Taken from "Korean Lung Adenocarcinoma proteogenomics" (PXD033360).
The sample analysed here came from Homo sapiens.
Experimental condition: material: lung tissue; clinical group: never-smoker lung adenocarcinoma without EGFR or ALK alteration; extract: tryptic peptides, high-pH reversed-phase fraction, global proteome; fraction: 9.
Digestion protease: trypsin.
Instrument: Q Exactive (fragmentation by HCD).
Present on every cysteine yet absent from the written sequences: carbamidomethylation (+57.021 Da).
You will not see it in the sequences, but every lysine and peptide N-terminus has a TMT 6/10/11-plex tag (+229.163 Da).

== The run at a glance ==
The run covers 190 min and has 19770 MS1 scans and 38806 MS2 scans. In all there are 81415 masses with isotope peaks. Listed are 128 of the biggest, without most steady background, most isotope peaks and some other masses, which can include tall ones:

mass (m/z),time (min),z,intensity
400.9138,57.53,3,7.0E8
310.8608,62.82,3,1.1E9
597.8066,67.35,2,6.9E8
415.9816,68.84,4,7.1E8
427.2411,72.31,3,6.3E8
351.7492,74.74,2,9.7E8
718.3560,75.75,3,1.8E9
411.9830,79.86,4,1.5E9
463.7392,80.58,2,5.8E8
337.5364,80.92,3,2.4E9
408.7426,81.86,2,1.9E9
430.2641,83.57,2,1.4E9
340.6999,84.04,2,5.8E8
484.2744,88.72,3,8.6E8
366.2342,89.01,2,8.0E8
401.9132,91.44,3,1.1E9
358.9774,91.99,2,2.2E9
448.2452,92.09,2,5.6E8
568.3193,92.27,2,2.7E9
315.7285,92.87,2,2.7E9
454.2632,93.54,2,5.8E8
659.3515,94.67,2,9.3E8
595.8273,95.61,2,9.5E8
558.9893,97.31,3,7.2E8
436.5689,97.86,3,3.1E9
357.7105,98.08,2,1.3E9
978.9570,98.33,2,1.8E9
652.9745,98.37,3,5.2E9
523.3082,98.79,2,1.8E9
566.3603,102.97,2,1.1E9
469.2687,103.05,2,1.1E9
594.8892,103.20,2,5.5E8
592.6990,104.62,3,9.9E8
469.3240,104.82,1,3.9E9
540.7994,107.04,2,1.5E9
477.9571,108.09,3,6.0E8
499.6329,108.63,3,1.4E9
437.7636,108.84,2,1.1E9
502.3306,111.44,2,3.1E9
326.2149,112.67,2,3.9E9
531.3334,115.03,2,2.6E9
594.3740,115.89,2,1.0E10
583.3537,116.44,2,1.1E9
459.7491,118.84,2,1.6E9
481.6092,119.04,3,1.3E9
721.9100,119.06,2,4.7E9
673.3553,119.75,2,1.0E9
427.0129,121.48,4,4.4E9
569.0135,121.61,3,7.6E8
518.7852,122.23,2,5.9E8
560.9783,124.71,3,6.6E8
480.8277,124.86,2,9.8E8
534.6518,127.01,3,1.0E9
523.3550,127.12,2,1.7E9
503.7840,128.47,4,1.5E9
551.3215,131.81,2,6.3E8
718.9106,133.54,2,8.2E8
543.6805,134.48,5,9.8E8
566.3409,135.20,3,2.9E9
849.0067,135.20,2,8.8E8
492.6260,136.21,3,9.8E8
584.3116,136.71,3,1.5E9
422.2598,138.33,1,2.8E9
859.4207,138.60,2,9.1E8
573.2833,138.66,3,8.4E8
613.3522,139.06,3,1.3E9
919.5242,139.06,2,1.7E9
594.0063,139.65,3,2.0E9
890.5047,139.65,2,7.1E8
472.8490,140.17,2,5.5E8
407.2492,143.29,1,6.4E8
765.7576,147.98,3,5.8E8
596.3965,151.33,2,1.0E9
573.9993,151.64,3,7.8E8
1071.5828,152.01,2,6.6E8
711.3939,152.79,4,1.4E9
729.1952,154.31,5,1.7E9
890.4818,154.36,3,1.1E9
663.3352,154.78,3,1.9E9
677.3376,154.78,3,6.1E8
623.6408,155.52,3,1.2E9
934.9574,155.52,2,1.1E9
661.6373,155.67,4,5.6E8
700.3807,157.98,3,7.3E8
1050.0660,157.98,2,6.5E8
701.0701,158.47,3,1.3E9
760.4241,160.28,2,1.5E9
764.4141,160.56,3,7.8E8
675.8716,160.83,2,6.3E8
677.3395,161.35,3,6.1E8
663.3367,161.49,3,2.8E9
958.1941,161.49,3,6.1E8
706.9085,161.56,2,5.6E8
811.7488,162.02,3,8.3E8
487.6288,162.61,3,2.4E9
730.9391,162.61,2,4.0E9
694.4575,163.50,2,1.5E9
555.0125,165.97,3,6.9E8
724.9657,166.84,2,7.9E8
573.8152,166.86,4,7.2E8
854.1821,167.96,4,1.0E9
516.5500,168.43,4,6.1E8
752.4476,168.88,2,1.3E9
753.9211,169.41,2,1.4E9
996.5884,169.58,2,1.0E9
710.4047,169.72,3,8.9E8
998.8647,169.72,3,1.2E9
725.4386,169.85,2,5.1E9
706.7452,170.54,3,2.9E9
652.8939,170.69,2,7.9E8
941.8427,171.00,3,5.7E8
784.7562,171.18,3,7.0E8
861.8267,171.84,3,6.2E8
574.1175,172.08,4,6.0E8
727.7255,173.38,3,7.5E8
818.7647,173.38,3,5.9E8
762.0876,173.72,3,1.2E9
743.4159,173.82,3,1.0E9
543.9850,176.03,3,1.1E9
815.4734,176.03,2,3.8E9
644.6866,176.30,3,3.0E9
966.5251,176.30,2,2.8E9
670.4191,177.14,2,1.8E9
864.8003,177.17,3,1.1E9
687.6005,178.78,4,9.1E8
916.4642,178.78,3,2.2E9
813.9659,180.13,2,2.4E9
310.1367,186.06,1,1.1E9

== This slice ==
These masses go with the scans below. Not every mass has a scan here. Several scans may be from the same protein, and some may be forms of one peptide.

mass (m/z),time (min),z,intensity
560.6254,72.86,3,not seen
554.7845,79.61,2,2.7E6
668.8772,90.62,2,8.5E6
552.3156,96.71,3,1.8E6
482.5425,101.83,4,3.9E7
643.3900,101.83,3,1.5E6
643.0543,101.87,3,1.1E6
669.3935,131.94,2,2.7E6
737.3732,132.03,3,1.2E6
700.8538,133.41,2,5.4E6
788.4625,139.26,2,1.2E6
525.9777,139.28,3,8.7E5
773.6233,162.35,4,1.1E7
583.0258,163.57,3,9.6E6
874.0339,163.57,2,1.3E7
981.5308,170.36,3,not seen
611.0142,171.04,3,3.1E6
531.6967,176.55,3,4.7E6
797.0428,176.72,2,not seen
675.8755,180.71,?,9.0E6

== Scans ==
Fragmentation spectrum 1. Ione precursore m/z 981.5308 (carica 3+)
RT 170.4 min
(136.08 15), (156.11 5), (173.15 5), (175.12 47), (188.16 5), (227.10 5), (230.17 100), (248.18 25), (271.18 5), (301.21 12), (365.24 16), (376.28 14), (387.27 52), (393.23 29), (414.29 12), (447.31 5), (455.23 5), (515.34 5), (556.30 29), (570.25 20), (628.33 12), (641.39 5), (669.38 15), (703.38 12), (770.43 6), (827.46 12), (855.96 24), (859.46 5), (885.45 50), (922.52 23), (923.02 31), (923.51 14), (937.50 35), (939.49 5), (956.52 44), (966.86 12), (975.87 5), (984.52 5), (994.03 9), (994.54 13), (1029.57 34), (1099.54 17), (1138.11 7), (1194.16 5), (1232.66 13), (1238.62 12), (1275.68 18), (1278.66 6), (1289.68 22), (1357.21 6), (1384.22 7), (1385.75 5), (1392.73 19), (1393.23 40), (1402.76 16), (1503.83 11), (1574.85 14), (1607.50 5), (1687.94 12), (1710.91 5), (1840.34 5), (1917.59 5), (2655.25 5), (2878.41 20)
Sequence: YYLTDVDRIATLGYLPTQQDVLR (0.99)
Labelled peaks: whole tag at 230.17 | y3 at 387.27 | b5 at 885.45 | y1 at 175.12 | y8 at 956.52 | b14++ at 937.50 | y18++ at 1029.57 | y16++ isotope at 923.02 | b2 at 556.30 | b1 at 393.23 | b13++ at 855.96 | y16++ at 922.52 | y11 at 1289.68 | int(PTQQD) at 570.25 | y22++ at 1275.68 | b7 at 1099.54 | y12 at 1402.76 | a1 at 365.24 | b3 at 669.38 | imm(Y) at 136.08 | y14 at 1574.85 | b15++ isotope at 994.54 | y10 at 1232.66 | b8-NH3 at 1238.62 | b12++ at 827.46 | y15 at 1687.94 | b8++ at 628.33 | y13 at 1503.83 | b15++ at 994.03 | b20++ at 1278.66 | b4 at 770.43 | y8-NH3 at 939.49 | precursor-NH3+++ at 975.87 | y12-NH3 at 1385.75 | y21++ at 1194.16 | b13 at 1710.91 | b6 at 984.52 | int(PTQQ) at 455.23 | y2-NH3 at 271.18 | y7 at 859.46 | a3 at 641.39

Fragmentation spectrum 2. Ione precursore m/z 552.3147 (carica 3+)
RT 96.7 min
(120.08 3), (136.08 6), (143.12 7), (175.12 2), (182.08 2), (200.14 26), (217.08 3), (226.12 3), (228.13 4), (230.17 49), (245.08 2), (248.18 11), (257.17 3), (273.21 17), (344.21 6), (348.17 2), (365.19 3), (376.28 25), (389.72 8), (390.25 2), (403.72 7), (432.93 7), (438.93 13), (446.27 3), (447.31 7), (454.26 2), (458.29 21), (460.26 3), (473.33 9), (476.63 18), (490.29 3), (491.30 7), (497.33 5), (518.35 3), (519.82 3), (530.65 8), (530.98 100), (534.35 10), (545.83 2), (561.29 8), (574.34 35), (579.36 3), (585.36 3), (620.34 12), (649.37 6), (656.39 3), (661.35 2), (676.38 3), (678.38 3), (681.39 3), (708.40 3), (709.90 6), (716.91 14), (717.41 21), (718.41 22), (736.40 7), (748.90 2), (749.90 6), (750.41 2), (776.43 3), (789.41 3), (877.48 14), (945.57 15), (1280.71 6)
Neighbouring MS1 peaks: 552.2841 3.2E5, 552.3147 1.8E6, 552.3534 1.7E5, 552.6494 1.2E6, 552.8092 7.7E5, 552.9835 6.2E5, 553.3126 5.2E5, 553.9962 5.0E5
Sequence: REYQLSDSAK (0.90)
Labelled peaks: whole tag at 230.17 | y1 at 376.28 | y3 at 534.35 | b7++ at 561.29 | y2 at 447.31 | b4++ at 403.72 | y5 at 736.40 | y4 at 649.37 | imm(Y) at 136.08 | b4-NH3 at 789.41 | b5++ at 460.26 | b3 at 678.38 | b3-NH3 at 661.35

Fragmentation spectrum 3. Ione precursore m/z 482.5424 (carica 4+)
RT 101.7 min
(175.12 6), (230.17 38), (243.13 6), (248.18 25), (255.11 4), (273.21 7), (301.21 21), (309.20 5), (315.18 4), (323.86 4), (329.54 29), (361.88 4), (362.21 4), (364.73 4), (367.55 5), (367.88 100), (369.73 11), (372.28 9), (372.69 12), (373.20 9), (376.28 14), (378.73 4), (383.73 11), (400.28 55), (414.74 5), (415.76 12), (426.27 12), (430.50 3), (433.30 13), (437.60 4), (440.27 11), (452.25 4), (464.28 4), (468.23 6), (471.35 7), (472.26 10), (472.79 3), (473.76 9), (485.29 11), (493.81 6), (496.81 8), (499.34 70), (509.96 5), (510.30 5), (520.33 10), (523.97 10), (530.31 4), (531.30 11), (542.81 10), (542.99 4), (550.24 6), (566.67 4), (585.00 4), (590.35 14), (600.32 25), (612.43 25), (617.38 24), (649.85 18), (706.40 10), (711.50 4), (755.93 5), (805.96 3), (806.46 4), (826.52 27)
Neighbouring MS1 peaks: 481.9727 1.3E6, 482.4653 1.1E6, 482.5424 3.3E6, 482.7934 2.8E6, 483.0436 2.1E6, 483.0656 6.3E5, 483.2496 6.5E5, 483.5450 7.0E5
Sequence: AVVIVDDRGRPSGK (0.99)
Labelled peaks: y8+++ at 367.88 | b3 at 499.34 | b2 at 400.28 | whole tag at 230.17 | y7+++ at 329.54 | b6 at 826.52 | b4 at 612.43 | y9-NH3++ at 600.32 | y4 at 617.38 | b1 at 301.21 | y10-NH3++ at 649.85 | y1 at 376.28 | y2 at 433.30 | y6++ at 415.76 | y7-NH3++ at 485.29 | y11-NH3++ at 706.40 | y3 at 520.33 | y8-NH3++ at 542.81 | a2 at 372.28 | a1 at 273.21 | a3 at 471.35 | y7++ at 493.81 | y12+++ isotope at 510.30 | y12+++ at 509.96 | y4++ at 309.20 | y12-NH3++ at 755.93 | y13+++ at 542.99 | b5 at 711.50 | b10+++ at 437.60 | y5-NH3++ at 378.73

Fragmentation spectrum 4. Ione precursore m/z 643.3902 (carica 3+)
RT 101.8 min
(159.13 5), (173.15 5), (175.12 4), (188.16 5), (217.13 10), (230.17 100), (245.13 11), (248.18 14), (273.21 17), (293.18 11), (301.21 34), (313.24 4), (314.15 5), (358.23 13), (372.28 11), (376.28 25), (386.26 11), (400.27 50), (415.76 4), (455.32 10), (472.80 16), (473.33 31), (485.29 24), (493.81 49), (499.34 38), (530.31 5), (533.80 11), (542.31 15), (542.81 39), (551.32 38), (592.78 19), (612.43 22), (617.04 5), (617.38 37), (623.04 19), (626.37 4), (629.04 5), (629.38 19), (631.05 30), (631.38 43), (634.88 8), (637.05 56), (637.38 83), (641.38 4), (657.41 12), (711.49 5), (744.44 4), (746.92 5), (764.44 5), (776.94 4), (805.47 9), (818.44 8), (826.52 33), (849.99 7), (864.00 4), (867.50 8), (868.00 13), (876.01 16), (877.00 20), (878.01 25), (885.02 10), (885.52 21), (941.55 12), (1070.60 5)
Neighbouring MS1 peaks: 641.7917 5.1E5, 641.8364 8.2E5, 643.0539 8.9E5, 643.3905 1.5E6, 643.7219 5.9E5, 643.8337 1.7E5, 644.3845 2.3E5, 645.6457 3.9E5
Sequence: AVVIVDDRGRPSGK picked at isotope +1 (0.99)
Labelled peaks: whole tag at 230.17 | precursor-NH3+++ at 637.38 | precursor-H2O+++ at 637.05 | b2 at 400.27 | y7++ at 493.81 | y8-NH3++ at 542.81 | y8++ at 551.32 | b3 at 499.34 | y4 at 617.38 | b1 at 301.21 | b6 at 826.52 | y1 at 376.28 | y7-NH3++ at 485.29 | b4 at 612.43 | a1 at 273.21 | y8-H2O++ at 542.31 | b7 at 941.55 | a2 at 372.28 | y13-NH3++ at 805.47 | y12++ at 764.44 | b5 at 711.49 | y6++ at 415.76

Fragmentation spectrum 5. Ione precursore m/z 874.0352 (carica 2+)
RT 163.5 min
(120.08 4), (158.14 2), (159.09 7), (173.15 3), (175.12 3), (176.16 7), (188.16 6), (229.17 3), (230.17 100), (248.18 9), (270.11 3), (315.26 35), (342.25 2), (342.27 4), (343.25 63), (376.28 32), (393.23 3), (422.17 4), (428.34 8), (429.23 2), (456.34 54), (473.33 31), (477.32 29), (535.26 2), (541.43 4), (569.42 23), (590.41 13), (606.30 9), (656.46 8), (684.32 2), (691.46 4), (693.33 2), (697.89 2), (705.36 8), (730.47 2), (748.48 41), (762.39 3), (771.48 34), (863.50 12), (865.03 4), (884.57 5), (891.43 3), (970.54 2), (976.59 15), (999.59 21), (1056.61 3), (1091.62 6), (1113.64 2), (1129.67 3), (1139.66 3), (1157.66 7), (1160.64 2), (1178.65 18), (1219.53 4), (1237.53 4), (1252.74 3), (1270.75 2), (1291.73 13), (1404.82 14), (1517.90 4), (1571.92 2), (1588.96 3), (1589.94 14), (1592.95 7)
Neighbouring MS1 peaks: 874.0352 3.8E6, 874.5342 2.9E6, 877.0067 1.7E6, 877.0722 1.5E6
Sequence: IIISDIDGTITK (0.99)
Labelled peaks: whole tag at 230.17 | b1 at 343.25 | b2 at 456.34 | y5 at 748.48 | a1 at 315.26 | b5 at 771.48 | y1 at 376.28 | y2 at 477.32 | b3 at 569.42 | b7 at 999.59 | y9 at 1178.65 | y7 at 976.59 | y11 at 1404.82 | y10 at 1291.73 | y3 at 590.41 | y6 at 863.50 | a2 at 428.34 | b4 at 656.46 | b9 at 1157.66 | y8 at 1091.62 | b6 at 884.57 | y4 at 691.46 | precursor-H2O++ at 865.03 | a3 at 541.43 | b8 at 1056.61 | b9-H2O at 1139.66 | a9 at 1129.67 | b10-H2O at 1252.74 | b10 at 1270.75 | y9-H2O at 1160.64 | y5-H2O at 730.47 | int(IISD) at 429.23

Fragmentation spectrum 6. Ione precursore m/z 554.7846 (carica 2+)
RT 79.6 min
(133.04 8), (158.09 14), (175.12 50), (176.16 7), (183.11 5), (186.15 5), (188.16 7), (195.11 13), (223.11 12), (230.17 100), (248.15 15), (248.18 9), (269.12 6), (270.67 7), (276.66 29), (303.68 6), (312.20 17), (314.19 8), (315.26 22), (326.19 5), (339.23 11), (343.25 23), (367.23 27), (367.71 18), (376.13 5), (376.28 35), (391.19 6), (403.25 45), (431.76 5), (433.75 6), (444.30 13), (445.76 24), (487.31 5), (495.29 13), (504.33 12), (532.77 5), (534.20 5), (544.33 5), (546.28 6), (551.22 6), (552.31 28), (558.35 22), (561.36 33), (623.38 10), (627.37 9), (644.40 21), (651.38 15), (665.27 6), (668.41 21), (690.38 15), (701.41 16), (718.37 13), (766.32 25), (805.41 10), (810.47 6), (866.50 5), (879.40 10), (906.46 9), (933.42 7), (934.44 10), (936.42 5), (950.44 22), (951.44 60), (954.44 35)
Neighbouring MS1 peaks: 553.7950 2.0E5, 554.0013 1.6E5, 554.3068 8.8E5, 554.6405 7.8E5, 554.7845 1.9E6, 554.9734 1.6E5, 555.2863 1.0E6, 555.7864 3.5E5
Sequence: ITNCSER (0.99)
Labelled peaks: whole tag at 230.17 | y1 at 175.12 | y6 at 766.32 | b1 at 343.25 | a1 at 315.26 | b3 at 558.35 | a4 at 690.38 | y1-NH3 at 158.09 | b4 at 718.37 | b2 at 444.30 | b5 at 805.41 | imm(C(cam)) at 133.04 | y3 at 391.19 | y5 at 665.27 | precursor-NH3++ at 546.28 | y4 at 551.22 | y4-NH3 at 534.20 | int(TNC) at 376.13

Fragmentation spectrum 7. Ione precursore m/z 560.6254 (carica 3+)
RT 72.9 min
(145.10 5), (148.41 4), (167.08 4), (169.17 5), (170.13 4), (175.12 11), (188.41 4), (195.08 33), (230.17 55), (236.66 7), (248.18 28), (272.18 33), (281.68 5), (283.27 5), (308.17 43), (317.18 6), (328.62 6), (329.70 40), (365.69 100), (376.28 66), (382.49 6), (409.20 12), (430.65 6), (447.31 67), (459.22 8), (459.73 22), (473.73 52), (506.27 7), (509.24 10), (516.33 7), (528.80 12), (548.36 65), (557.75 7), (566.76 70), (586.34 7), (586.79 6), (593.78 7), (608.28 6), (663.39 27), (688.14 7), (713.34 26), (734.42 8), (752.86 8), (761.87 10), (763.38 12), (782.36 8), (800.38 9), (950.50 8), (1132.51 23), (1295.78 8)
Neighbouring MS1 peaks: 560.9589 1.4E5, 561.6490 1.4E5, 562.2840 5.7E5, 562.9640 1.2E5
Sequence: RNDDSEADTAK (0.99)
Labelled peaks: b4++ at 365.69 | b8++ at 566.76 | y2 at 447.31 | y1 at 376.28 | y3 at 548.36 | whole tag at 230.17 | b6++ at 473.73 | b3++ at 308.17 | y4 at 663.39 | b4-NH3 at 713.34 | b8 at 1132.51 | b5++ at 409.20 | b7++ at 509.24 | b5-NH3 at 800.38 | y7 at 950.50 | y5 at 734.42 | b8-H2O++ at 557.75 | b9-H2O++ at 608.28

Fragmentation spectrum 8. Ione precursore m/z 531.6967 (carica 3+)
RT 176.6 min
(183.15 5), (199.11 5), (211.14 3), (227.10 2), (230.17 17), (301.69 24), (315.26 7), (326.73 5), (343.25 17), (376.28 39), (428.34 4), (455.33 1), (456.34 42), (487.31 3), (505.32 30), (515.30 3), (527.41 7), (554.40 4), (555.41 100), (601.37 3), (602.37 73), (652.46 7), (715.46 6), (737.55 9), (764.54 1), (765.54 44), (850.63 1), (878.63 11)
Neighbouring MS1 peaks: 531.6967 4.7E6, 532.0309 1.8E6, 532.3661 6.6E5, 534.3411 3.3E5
Sequence: LLVPILLPEK (0.99)
Labelled peaks: b3 at 555.41 | y3 at 602.37 | b5 at 765.54 | b2 at 456.34 | y1 at 376.28 | y2 at 505.32 | y3++ at 301.69 | whole tag at 230.17 | b1 at 343.25 | b6 at 878.63 | a5 at 737.55 | b4 at 652.46 | a1 at 315.26 | a3 at 527.41 | y4 at 715.46 | int(PE-CO) at 199.11 | int(PI-CO) at 183.15 | a2 at 428.34 | y2-H2O at 487.31 | int(PI) at 211.14 | int(PE) at 227.10 | a6 at 850.63

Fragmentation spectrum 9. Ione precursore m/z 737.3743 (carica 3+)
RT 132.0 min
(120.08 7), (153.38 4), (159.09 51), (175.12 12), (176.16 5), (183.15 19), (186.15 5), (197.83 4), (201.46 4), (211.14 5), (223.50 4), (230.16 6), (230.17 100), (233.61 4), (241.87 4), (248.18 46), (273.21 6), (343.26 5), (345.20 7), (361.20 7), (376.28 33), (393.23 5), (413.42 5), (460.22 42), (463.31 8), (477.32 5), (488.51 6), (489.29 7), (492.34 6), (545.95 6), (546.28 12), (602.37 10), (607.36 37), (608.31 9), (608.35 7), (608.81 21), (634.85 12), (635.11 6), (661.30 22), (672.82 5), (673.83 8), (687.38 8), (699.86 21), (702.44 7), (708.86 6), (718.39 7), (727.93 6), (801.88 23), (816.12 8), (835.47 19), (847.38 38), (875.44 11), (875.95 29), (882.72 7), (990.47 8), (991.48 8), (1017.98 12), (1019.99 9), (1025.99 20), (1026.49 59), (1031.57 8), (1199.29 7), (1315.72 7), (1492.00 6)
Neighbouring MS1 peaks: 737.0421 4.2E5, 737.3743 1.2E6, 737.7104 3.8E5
Sequence: DDSNWWQGRVEGSSK picked at isotope +1 (0.99)
Labelled peaks: whole tag at 230.17 | imm(W) at 159.09 | b2 at 460.22 | b5 at 847.38 | y4 at 607.36 | y1 at 376.28 | y13++ isotope at 875.95 | b11++ at 801.88 | b4 at 661.30 | y6 at 835.47 | y13++ at 875.44 | y2 at 463.31 | y8-NH3 at 1031.57 | b1 at 345.20 | y5-H2O at 718.39

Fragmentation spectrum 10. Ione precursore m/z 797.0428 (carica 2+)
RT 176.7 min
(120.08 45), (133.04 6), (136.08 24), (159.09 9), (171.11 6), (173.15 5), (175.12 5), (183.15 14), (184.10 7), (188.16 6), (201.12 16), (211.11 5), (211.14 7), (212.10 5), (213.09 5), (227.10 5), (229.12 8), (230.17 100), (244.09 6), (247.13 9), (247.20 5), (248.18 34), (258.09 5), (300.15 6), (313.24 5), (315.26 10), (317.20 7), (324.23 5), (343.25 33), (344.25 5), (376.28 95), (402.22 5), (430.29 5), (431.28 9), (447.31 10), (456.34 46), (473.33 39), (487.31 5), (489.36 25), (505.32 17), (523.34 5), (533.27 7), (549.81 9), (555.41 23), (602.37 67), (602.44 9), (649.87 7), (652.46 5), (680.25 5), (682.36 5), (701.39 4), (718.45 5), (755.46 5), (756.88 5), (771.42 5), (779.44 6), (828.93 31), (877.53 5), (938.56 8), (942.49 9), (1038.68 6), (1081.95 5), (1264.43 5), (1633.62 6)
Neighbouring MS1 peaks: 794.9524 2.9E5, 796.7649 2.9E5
The same neutral mass as scan 8, at another charge and at about the same time. The peaks in common include that scan's b1, b2, b3, b4, y1, y2 and y3.
Sequence: LLVPILLPEK (0.99)
Labelled peaks: whole tag at 230.17 | y1 at 376.28 | y3 at 602.37 | b2 at 456.34 | b1 at 343.25 | b3 at 555.41 | y2 at 505.32 | a1 at 315.26 | y7 at 1038.68 | y2-H2O at 487.31 | b4 at 652.46 | int(PIL) at 324.23

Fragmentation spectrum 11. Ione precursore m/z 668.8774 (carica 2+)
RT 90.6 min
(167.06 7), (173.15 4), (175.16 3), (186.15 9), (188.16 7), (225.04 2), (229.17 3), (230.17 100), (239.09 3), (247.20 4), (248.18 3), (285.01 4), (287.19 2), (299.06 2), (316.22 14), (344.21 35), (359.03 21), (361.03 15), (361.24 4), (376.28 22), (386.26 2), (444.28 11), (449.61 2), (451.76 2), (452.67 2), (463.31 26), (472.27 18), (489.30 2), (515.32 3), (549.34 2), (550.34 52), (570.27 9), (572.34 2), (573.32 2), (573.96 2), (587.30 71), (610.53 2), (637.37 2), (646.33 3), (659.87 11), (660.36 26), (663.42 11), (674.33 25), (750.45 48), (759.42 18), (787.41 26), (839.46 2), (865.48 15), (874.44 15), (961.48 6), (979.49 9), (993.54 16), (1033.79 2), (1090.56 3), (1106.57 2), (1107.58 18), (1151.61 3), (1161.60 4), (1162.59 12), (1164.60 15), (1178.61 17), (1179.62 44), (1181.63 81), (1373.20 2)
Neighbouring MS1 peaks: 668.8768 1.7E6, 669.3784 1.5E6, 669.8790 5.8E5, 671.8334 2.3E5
Sequence: GVNAESSSK (0.70); alternatively anything else (0.30)
Labelled peaks: whole tag at 230.17 | y3 at 550.34 | b6 at 787.41 | precursor-NH3++ at 660.36 | y2 at 463.31 | y1 at 376.28 | a6 at 759.42 | b7 at 874.44 | precursor-H2O++ at 659.87 | b8 at 961.48 | y4 at 637.37 | b1 at 287.19 | b2 at 386.26

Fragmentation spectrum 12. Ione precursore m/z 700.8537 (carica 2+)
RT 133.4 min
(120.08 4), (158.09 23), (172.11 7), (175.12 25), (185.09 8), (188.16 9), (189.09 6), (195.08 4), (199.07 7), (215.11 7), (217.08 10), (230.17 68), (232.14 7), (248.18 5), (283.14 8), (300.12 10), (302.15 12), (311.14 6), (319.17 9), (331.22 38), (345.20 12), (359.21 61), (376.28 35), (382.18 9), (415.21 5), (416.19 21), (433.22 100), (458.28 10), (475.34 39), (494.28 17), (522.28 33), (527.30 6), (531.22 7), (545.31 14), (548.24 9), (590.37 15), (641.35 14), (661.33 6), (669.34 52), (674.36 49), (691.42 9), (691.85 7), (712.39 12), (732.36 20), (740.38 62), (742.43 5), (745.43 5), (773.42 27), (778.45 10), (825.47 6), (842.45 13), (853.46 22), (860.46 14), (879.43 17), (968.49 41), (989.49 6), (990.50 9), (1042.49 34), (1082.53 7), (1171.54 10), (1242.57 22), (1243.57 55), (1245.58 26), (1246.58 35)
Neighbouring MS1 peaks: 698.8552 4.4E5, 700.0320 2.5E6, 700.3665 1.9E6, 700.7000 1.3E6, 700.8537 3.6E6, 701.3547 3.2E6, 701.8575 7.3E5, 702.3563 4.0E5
Sequence: EYFAIDNSGR (0.99)
Labelled peaks: y4 at 433.22 | whole tag at 230.17 | b4 at 740.38 | b1 at 359.21 | b3 at 669.34 | b6 at 968.49 | a1 at 331.22 | y9 at 1042.49 | b2 at 522.28 | y1 at 175.12 | y1-NH3 at 158.09 | b5 at 853.46 | y4-NH3 at 416.19 | y7 at 732.36 | y8 at 879.43 | a2 at 494.28 | a3 at 641.35 | y3-NH3 at 302.15 | a4 at 712.39 | y5 at 548.24 | int(YFA) at 382.18 | y3 at 319.17 | int(YF-CO) at 283.14 | y2-NH3 at 215.11 | y5-NH3 at 531.22 | b7 at 1082.53 | y2 at 232.14 | precursor-H2O++ at 691.85 | y6 at 661.33 | int(YF) at 311.14 | a5 at 825.47 | y4-H2O at 415.21 | imm(F) at 120.08
Likely interfering peptide: DLSEVSETTESTDVK, 3+, precursor 700.03. Ions: y1 at 376.28 | b2 at 458.28 | y2 at 475.34 | b3 at 545.31 | y3 at 590.37 | b4 at 674.36 | y4 at 691.42 | b5 at 773.42 | y5 at 778.45 | b6 at 860.46 | b7 at 989.49

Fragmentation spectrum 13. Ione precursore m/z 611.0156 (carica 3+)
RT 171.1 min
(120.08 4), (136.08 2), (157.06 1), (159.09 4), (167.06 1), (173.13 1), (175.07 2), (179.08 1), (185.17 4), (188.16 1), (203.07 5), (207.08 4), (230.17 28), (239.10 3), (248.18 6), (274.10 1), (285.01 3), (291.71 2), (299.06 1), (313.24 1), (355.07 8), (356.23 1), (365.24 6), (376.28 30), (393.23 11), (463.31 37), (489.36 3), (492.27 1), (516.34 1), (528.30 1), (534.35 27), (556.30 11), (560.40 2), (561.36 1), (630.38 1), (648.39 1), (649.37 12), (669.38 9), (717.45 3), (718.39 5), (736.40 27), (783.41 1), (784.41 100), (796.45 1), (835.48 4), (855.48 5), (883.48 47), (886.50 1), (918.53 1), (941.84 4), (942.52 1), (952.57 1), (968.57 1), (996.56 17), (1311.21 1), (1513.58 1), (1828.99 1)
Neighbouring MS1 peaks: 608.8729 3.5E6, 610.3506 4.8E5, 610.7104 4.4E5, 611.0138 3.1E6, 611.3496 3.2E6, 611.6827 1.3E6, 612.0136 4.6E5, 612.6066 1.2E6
Sequence: YYLDVLVSDASK (0.99)
Labelled peaks: b4 at 784.41 | b5 at 883.48 | y2 at 463.31 | y1 at 376.28 | whole tag at 230.17 | y5 at 736.40 | y3 at 534.35 | b6 at 996.56 | y4 at 649.37 | b1 at 393.23 | b2 at 556.30 | b3 at 669.38 | a1 at 365.24 | a5 at 855.48 | int(SD) at 203.07 | y5-H2O at 718.39 | y6 at 835.48 | imm(Y) at 136.08 | int(SD-CO) at 175.07 | y3-H2O at 516.34 | int(SDA) at 274.10 | a6 at 968.57 | a2 at 528.30

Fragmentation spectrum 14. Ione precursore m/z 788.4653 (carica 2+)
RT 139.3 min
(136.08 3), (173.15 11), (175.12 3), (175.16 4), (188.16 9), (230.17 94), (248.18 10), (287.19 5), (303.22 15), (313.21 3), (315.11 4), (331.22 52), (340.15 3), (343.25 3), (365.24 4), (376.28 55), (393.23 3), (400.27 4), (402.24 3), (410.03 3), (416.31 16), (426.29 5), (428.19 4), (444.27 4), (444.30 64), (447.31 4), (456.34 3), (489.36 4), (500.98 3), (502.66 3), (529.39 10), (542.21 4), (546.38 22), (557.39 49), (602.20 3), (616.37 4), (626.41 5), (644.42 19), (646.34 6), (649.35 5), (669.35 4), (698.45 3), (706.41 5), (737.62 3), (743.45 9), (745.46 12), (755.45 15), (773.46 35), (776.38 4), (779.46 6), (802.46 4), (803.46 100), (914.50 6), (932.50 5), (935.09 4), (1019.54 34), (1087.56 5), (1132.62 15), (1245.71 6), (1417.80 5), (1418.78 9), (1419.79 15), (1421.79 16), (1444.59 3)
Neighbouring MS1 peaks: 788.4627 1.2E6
Sequence: TLISEPCGIK (0.99)
Labelled peaks: y5 at 803.46 | whole tag at 230.17 | b2 at 444.30 | y1 at 376.28 | b1 at 331.22 | b3 at 557.39 | b5 at 773.46 | y7 at 1019.54 | y3 at 546.38 | b4 at 644.42 | a2 at 416.31 | b5-H2O at 755.45 | y8 at 1132.62 | a1 at 303.22 | a5 at 745.46 | a3 at 529.39 | y9 at 1245.71 | y6-H2O at 914.50 | precursor-H2O++ at 779.46 | b8 at 1087.56 | b2-H2O at 426.29 | y4 at 706.41 | b4-H2O at 626.41 | y6 at 932.50 | int(PCG) at 315.11 | int(PCGI) at 428.19 | y2 at 489.36 | y5++ at 402.24

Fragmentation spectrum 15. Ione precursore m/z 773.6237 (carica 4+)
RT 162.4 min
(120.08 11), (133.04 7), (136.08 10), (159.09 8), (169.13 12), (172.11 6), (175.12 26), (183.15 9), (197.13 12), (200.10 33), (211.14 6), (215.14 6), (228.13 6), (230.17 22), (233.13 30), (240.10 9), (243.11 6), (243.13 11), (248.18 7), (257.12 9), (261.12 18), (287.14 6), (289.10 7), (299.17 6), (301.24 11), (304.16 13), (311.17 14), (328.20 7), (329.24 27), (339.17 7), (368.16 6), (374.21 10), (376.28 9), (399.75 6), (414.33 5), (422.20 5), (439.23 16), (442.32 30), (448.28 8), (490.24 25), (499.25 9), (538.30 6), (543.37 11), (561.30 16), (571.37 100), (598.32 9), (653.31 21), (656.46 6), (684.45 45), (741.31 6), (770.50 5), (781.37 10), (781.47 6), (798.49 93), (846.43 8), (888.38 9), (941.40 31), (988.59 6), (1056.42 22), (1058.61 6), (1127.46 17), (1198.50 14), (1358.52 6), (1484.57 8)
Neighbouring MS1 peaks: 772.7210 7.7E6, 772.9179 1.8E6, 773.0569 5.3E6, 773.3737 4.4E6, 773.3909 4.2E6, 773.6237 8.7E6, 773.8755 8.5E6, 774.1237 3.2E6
Sequence: VIEINPYLLGTM(+15.99)SGCAADCQYWER (0.90)
Labelled peaks: b3 at 571.37 | b5 at 798.49 | b4 at 684.45 | y6 at 941.40 | b2 at 442.32 | int(PY-CO) at 233.13 | b1 at 329.24 | y1 at 175.12 | y3 at 490.24 | whole tag at 230.17 | y7 at 1056.42 | y4 at 653.31 | int(PY) at 261.12 | y8 at 1127.46 | y9 at 1198.50 | y2 at 304.16 | int(IE) at 243.13 | a3 at 543.37 | a1 at 301.24 | int(PYL) at 374.21 | y5 at 781.37 | imm(Y) at 136.08 | y12-H2O at 1484.57 | imm(W) at 159.09 | imm(C(cam)) at 133.04 | int(CQ) at 289.10 | b7 at 1058.61 | int(IE-CO) at 215.14 | a4 at 656.46 | int(IN) at 228.13 | y2-NH3 at 287.14 | y10 at 1358.52 | b5-NH3 at 781.47 | a5 at 770.50 | a2 at 414.33

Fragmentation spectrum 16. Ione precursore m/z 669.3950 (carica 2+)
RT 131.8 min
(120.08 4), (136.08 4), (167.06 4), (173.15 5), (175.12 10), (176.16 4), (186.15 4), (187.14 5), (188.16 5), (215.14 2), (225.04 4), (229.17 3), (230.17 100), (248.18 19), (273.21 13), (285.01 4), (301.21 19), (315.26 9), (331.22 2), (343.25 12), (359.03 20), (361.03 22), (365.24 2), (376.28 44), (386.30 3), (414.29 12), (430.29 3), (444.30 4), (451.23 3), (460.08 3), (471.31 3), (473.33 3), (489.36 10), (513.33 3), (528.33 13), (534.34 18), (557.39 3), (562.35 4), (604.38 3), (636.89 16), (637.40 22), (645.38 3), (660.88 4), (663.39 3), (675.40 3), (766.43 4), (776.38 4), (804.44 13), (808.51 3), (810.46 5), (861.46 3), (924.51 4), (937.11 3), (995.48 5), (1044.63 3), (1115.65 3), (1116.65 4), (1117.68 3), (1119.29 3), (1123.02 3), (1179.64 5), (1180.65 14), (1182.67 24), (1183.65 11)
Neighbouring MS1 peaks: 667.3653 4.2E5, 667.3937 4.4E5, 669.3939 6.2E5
Sequence: ALNFEGTK (0.99)
Labelled peaks: whole tag at 230.17 | y1 at 376.28 | b1 at 301.21 | y3 at 534.34 | b3 at 528.33 | b5 at 804.44 | a1 at 273.21 | b2 at 414.29 | y5 at 810.46 | imm(F) at 120.08 | precursor-NH3++ at 660.88 | y4 at 663.39 | a2 at 386.30 | b4 at 675.40 | y4-H2O at 645.38 | b6 at 861.46

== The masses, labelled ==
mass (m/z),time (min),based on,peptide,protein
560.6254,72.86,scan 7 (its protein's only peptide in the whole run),RNDDSEADTAK,RIF1 (rests on one peptide)
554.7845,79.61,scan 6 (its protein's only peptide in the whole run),ITNCSER,TRAPPC13 (rests on one peptide)
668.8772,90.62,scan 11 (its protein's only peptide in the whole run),GVNAESSSK (uncertain),"ZNF880, if the peptide is right (rests on one peptide)"
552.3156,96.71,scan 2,REYQLSDSAK,GNA11 (or a close relative)
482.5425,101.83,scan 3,AVVIVDDRGRPSGK,NONO
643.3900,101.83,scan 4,AVVIVDDRGRPSGK picked at isotope +1,NONO
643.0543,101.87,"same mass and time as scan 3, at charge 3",AVVIVDDRGRPSGK,NONO
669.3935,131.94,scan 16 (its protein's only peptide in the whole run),ALNFEGTK,FCRL5 (rests on one peptide)
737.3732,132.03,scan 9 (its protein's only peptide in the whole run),DDSNWWQGRVEGSSK picked at isotope +1,MPP1 (rests on one peptide)
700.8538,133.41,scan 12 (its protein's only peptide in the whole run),EYFAIDNSGR,CDH5 (rests on one peptide)
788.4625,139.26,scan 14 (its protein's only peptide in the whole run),TLISEPCGIK,PRMT3 (rests on one peptide)
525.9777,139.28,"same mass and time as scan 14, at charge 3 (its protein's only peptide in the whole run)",TLISEPCGIK,PRMT3 (rests on one peptide)
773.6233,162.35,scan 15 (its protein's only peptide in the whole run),VIEINPYLLGTM(+15.99)SGCAADCQYWER,PSMB8 (rests on one peptide)
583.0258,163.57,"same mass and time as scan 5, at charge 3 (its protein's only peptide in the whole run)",IIISDIDGTITK,LPIN2 (rests on one peptide)
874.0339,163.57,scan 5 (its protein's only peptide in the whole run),IIISDIDGTITK,LPIN2 (rests on one peptide)
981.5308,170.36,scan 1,YYLTDVDRIATLGYLPTQQDVLR,GNA11
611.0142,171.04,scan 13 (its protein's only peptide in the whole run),YYLDVLVSDASK,TRMT11 (rests on one peptide)
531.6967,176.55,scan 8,LLVPILLPEK,MPDU1
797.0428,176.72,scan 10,LLVPILLPEK,MPDU1
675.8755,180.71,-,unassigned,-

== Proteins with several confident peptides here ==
- Scans 1 and 2: 2 peptides of Guanine nucleotide-binding protein subunit alpha-11 (GNA11, P29992). These scans cover residues 149-181 of its 359 residues. 1 of the peptides could also come from a close relative.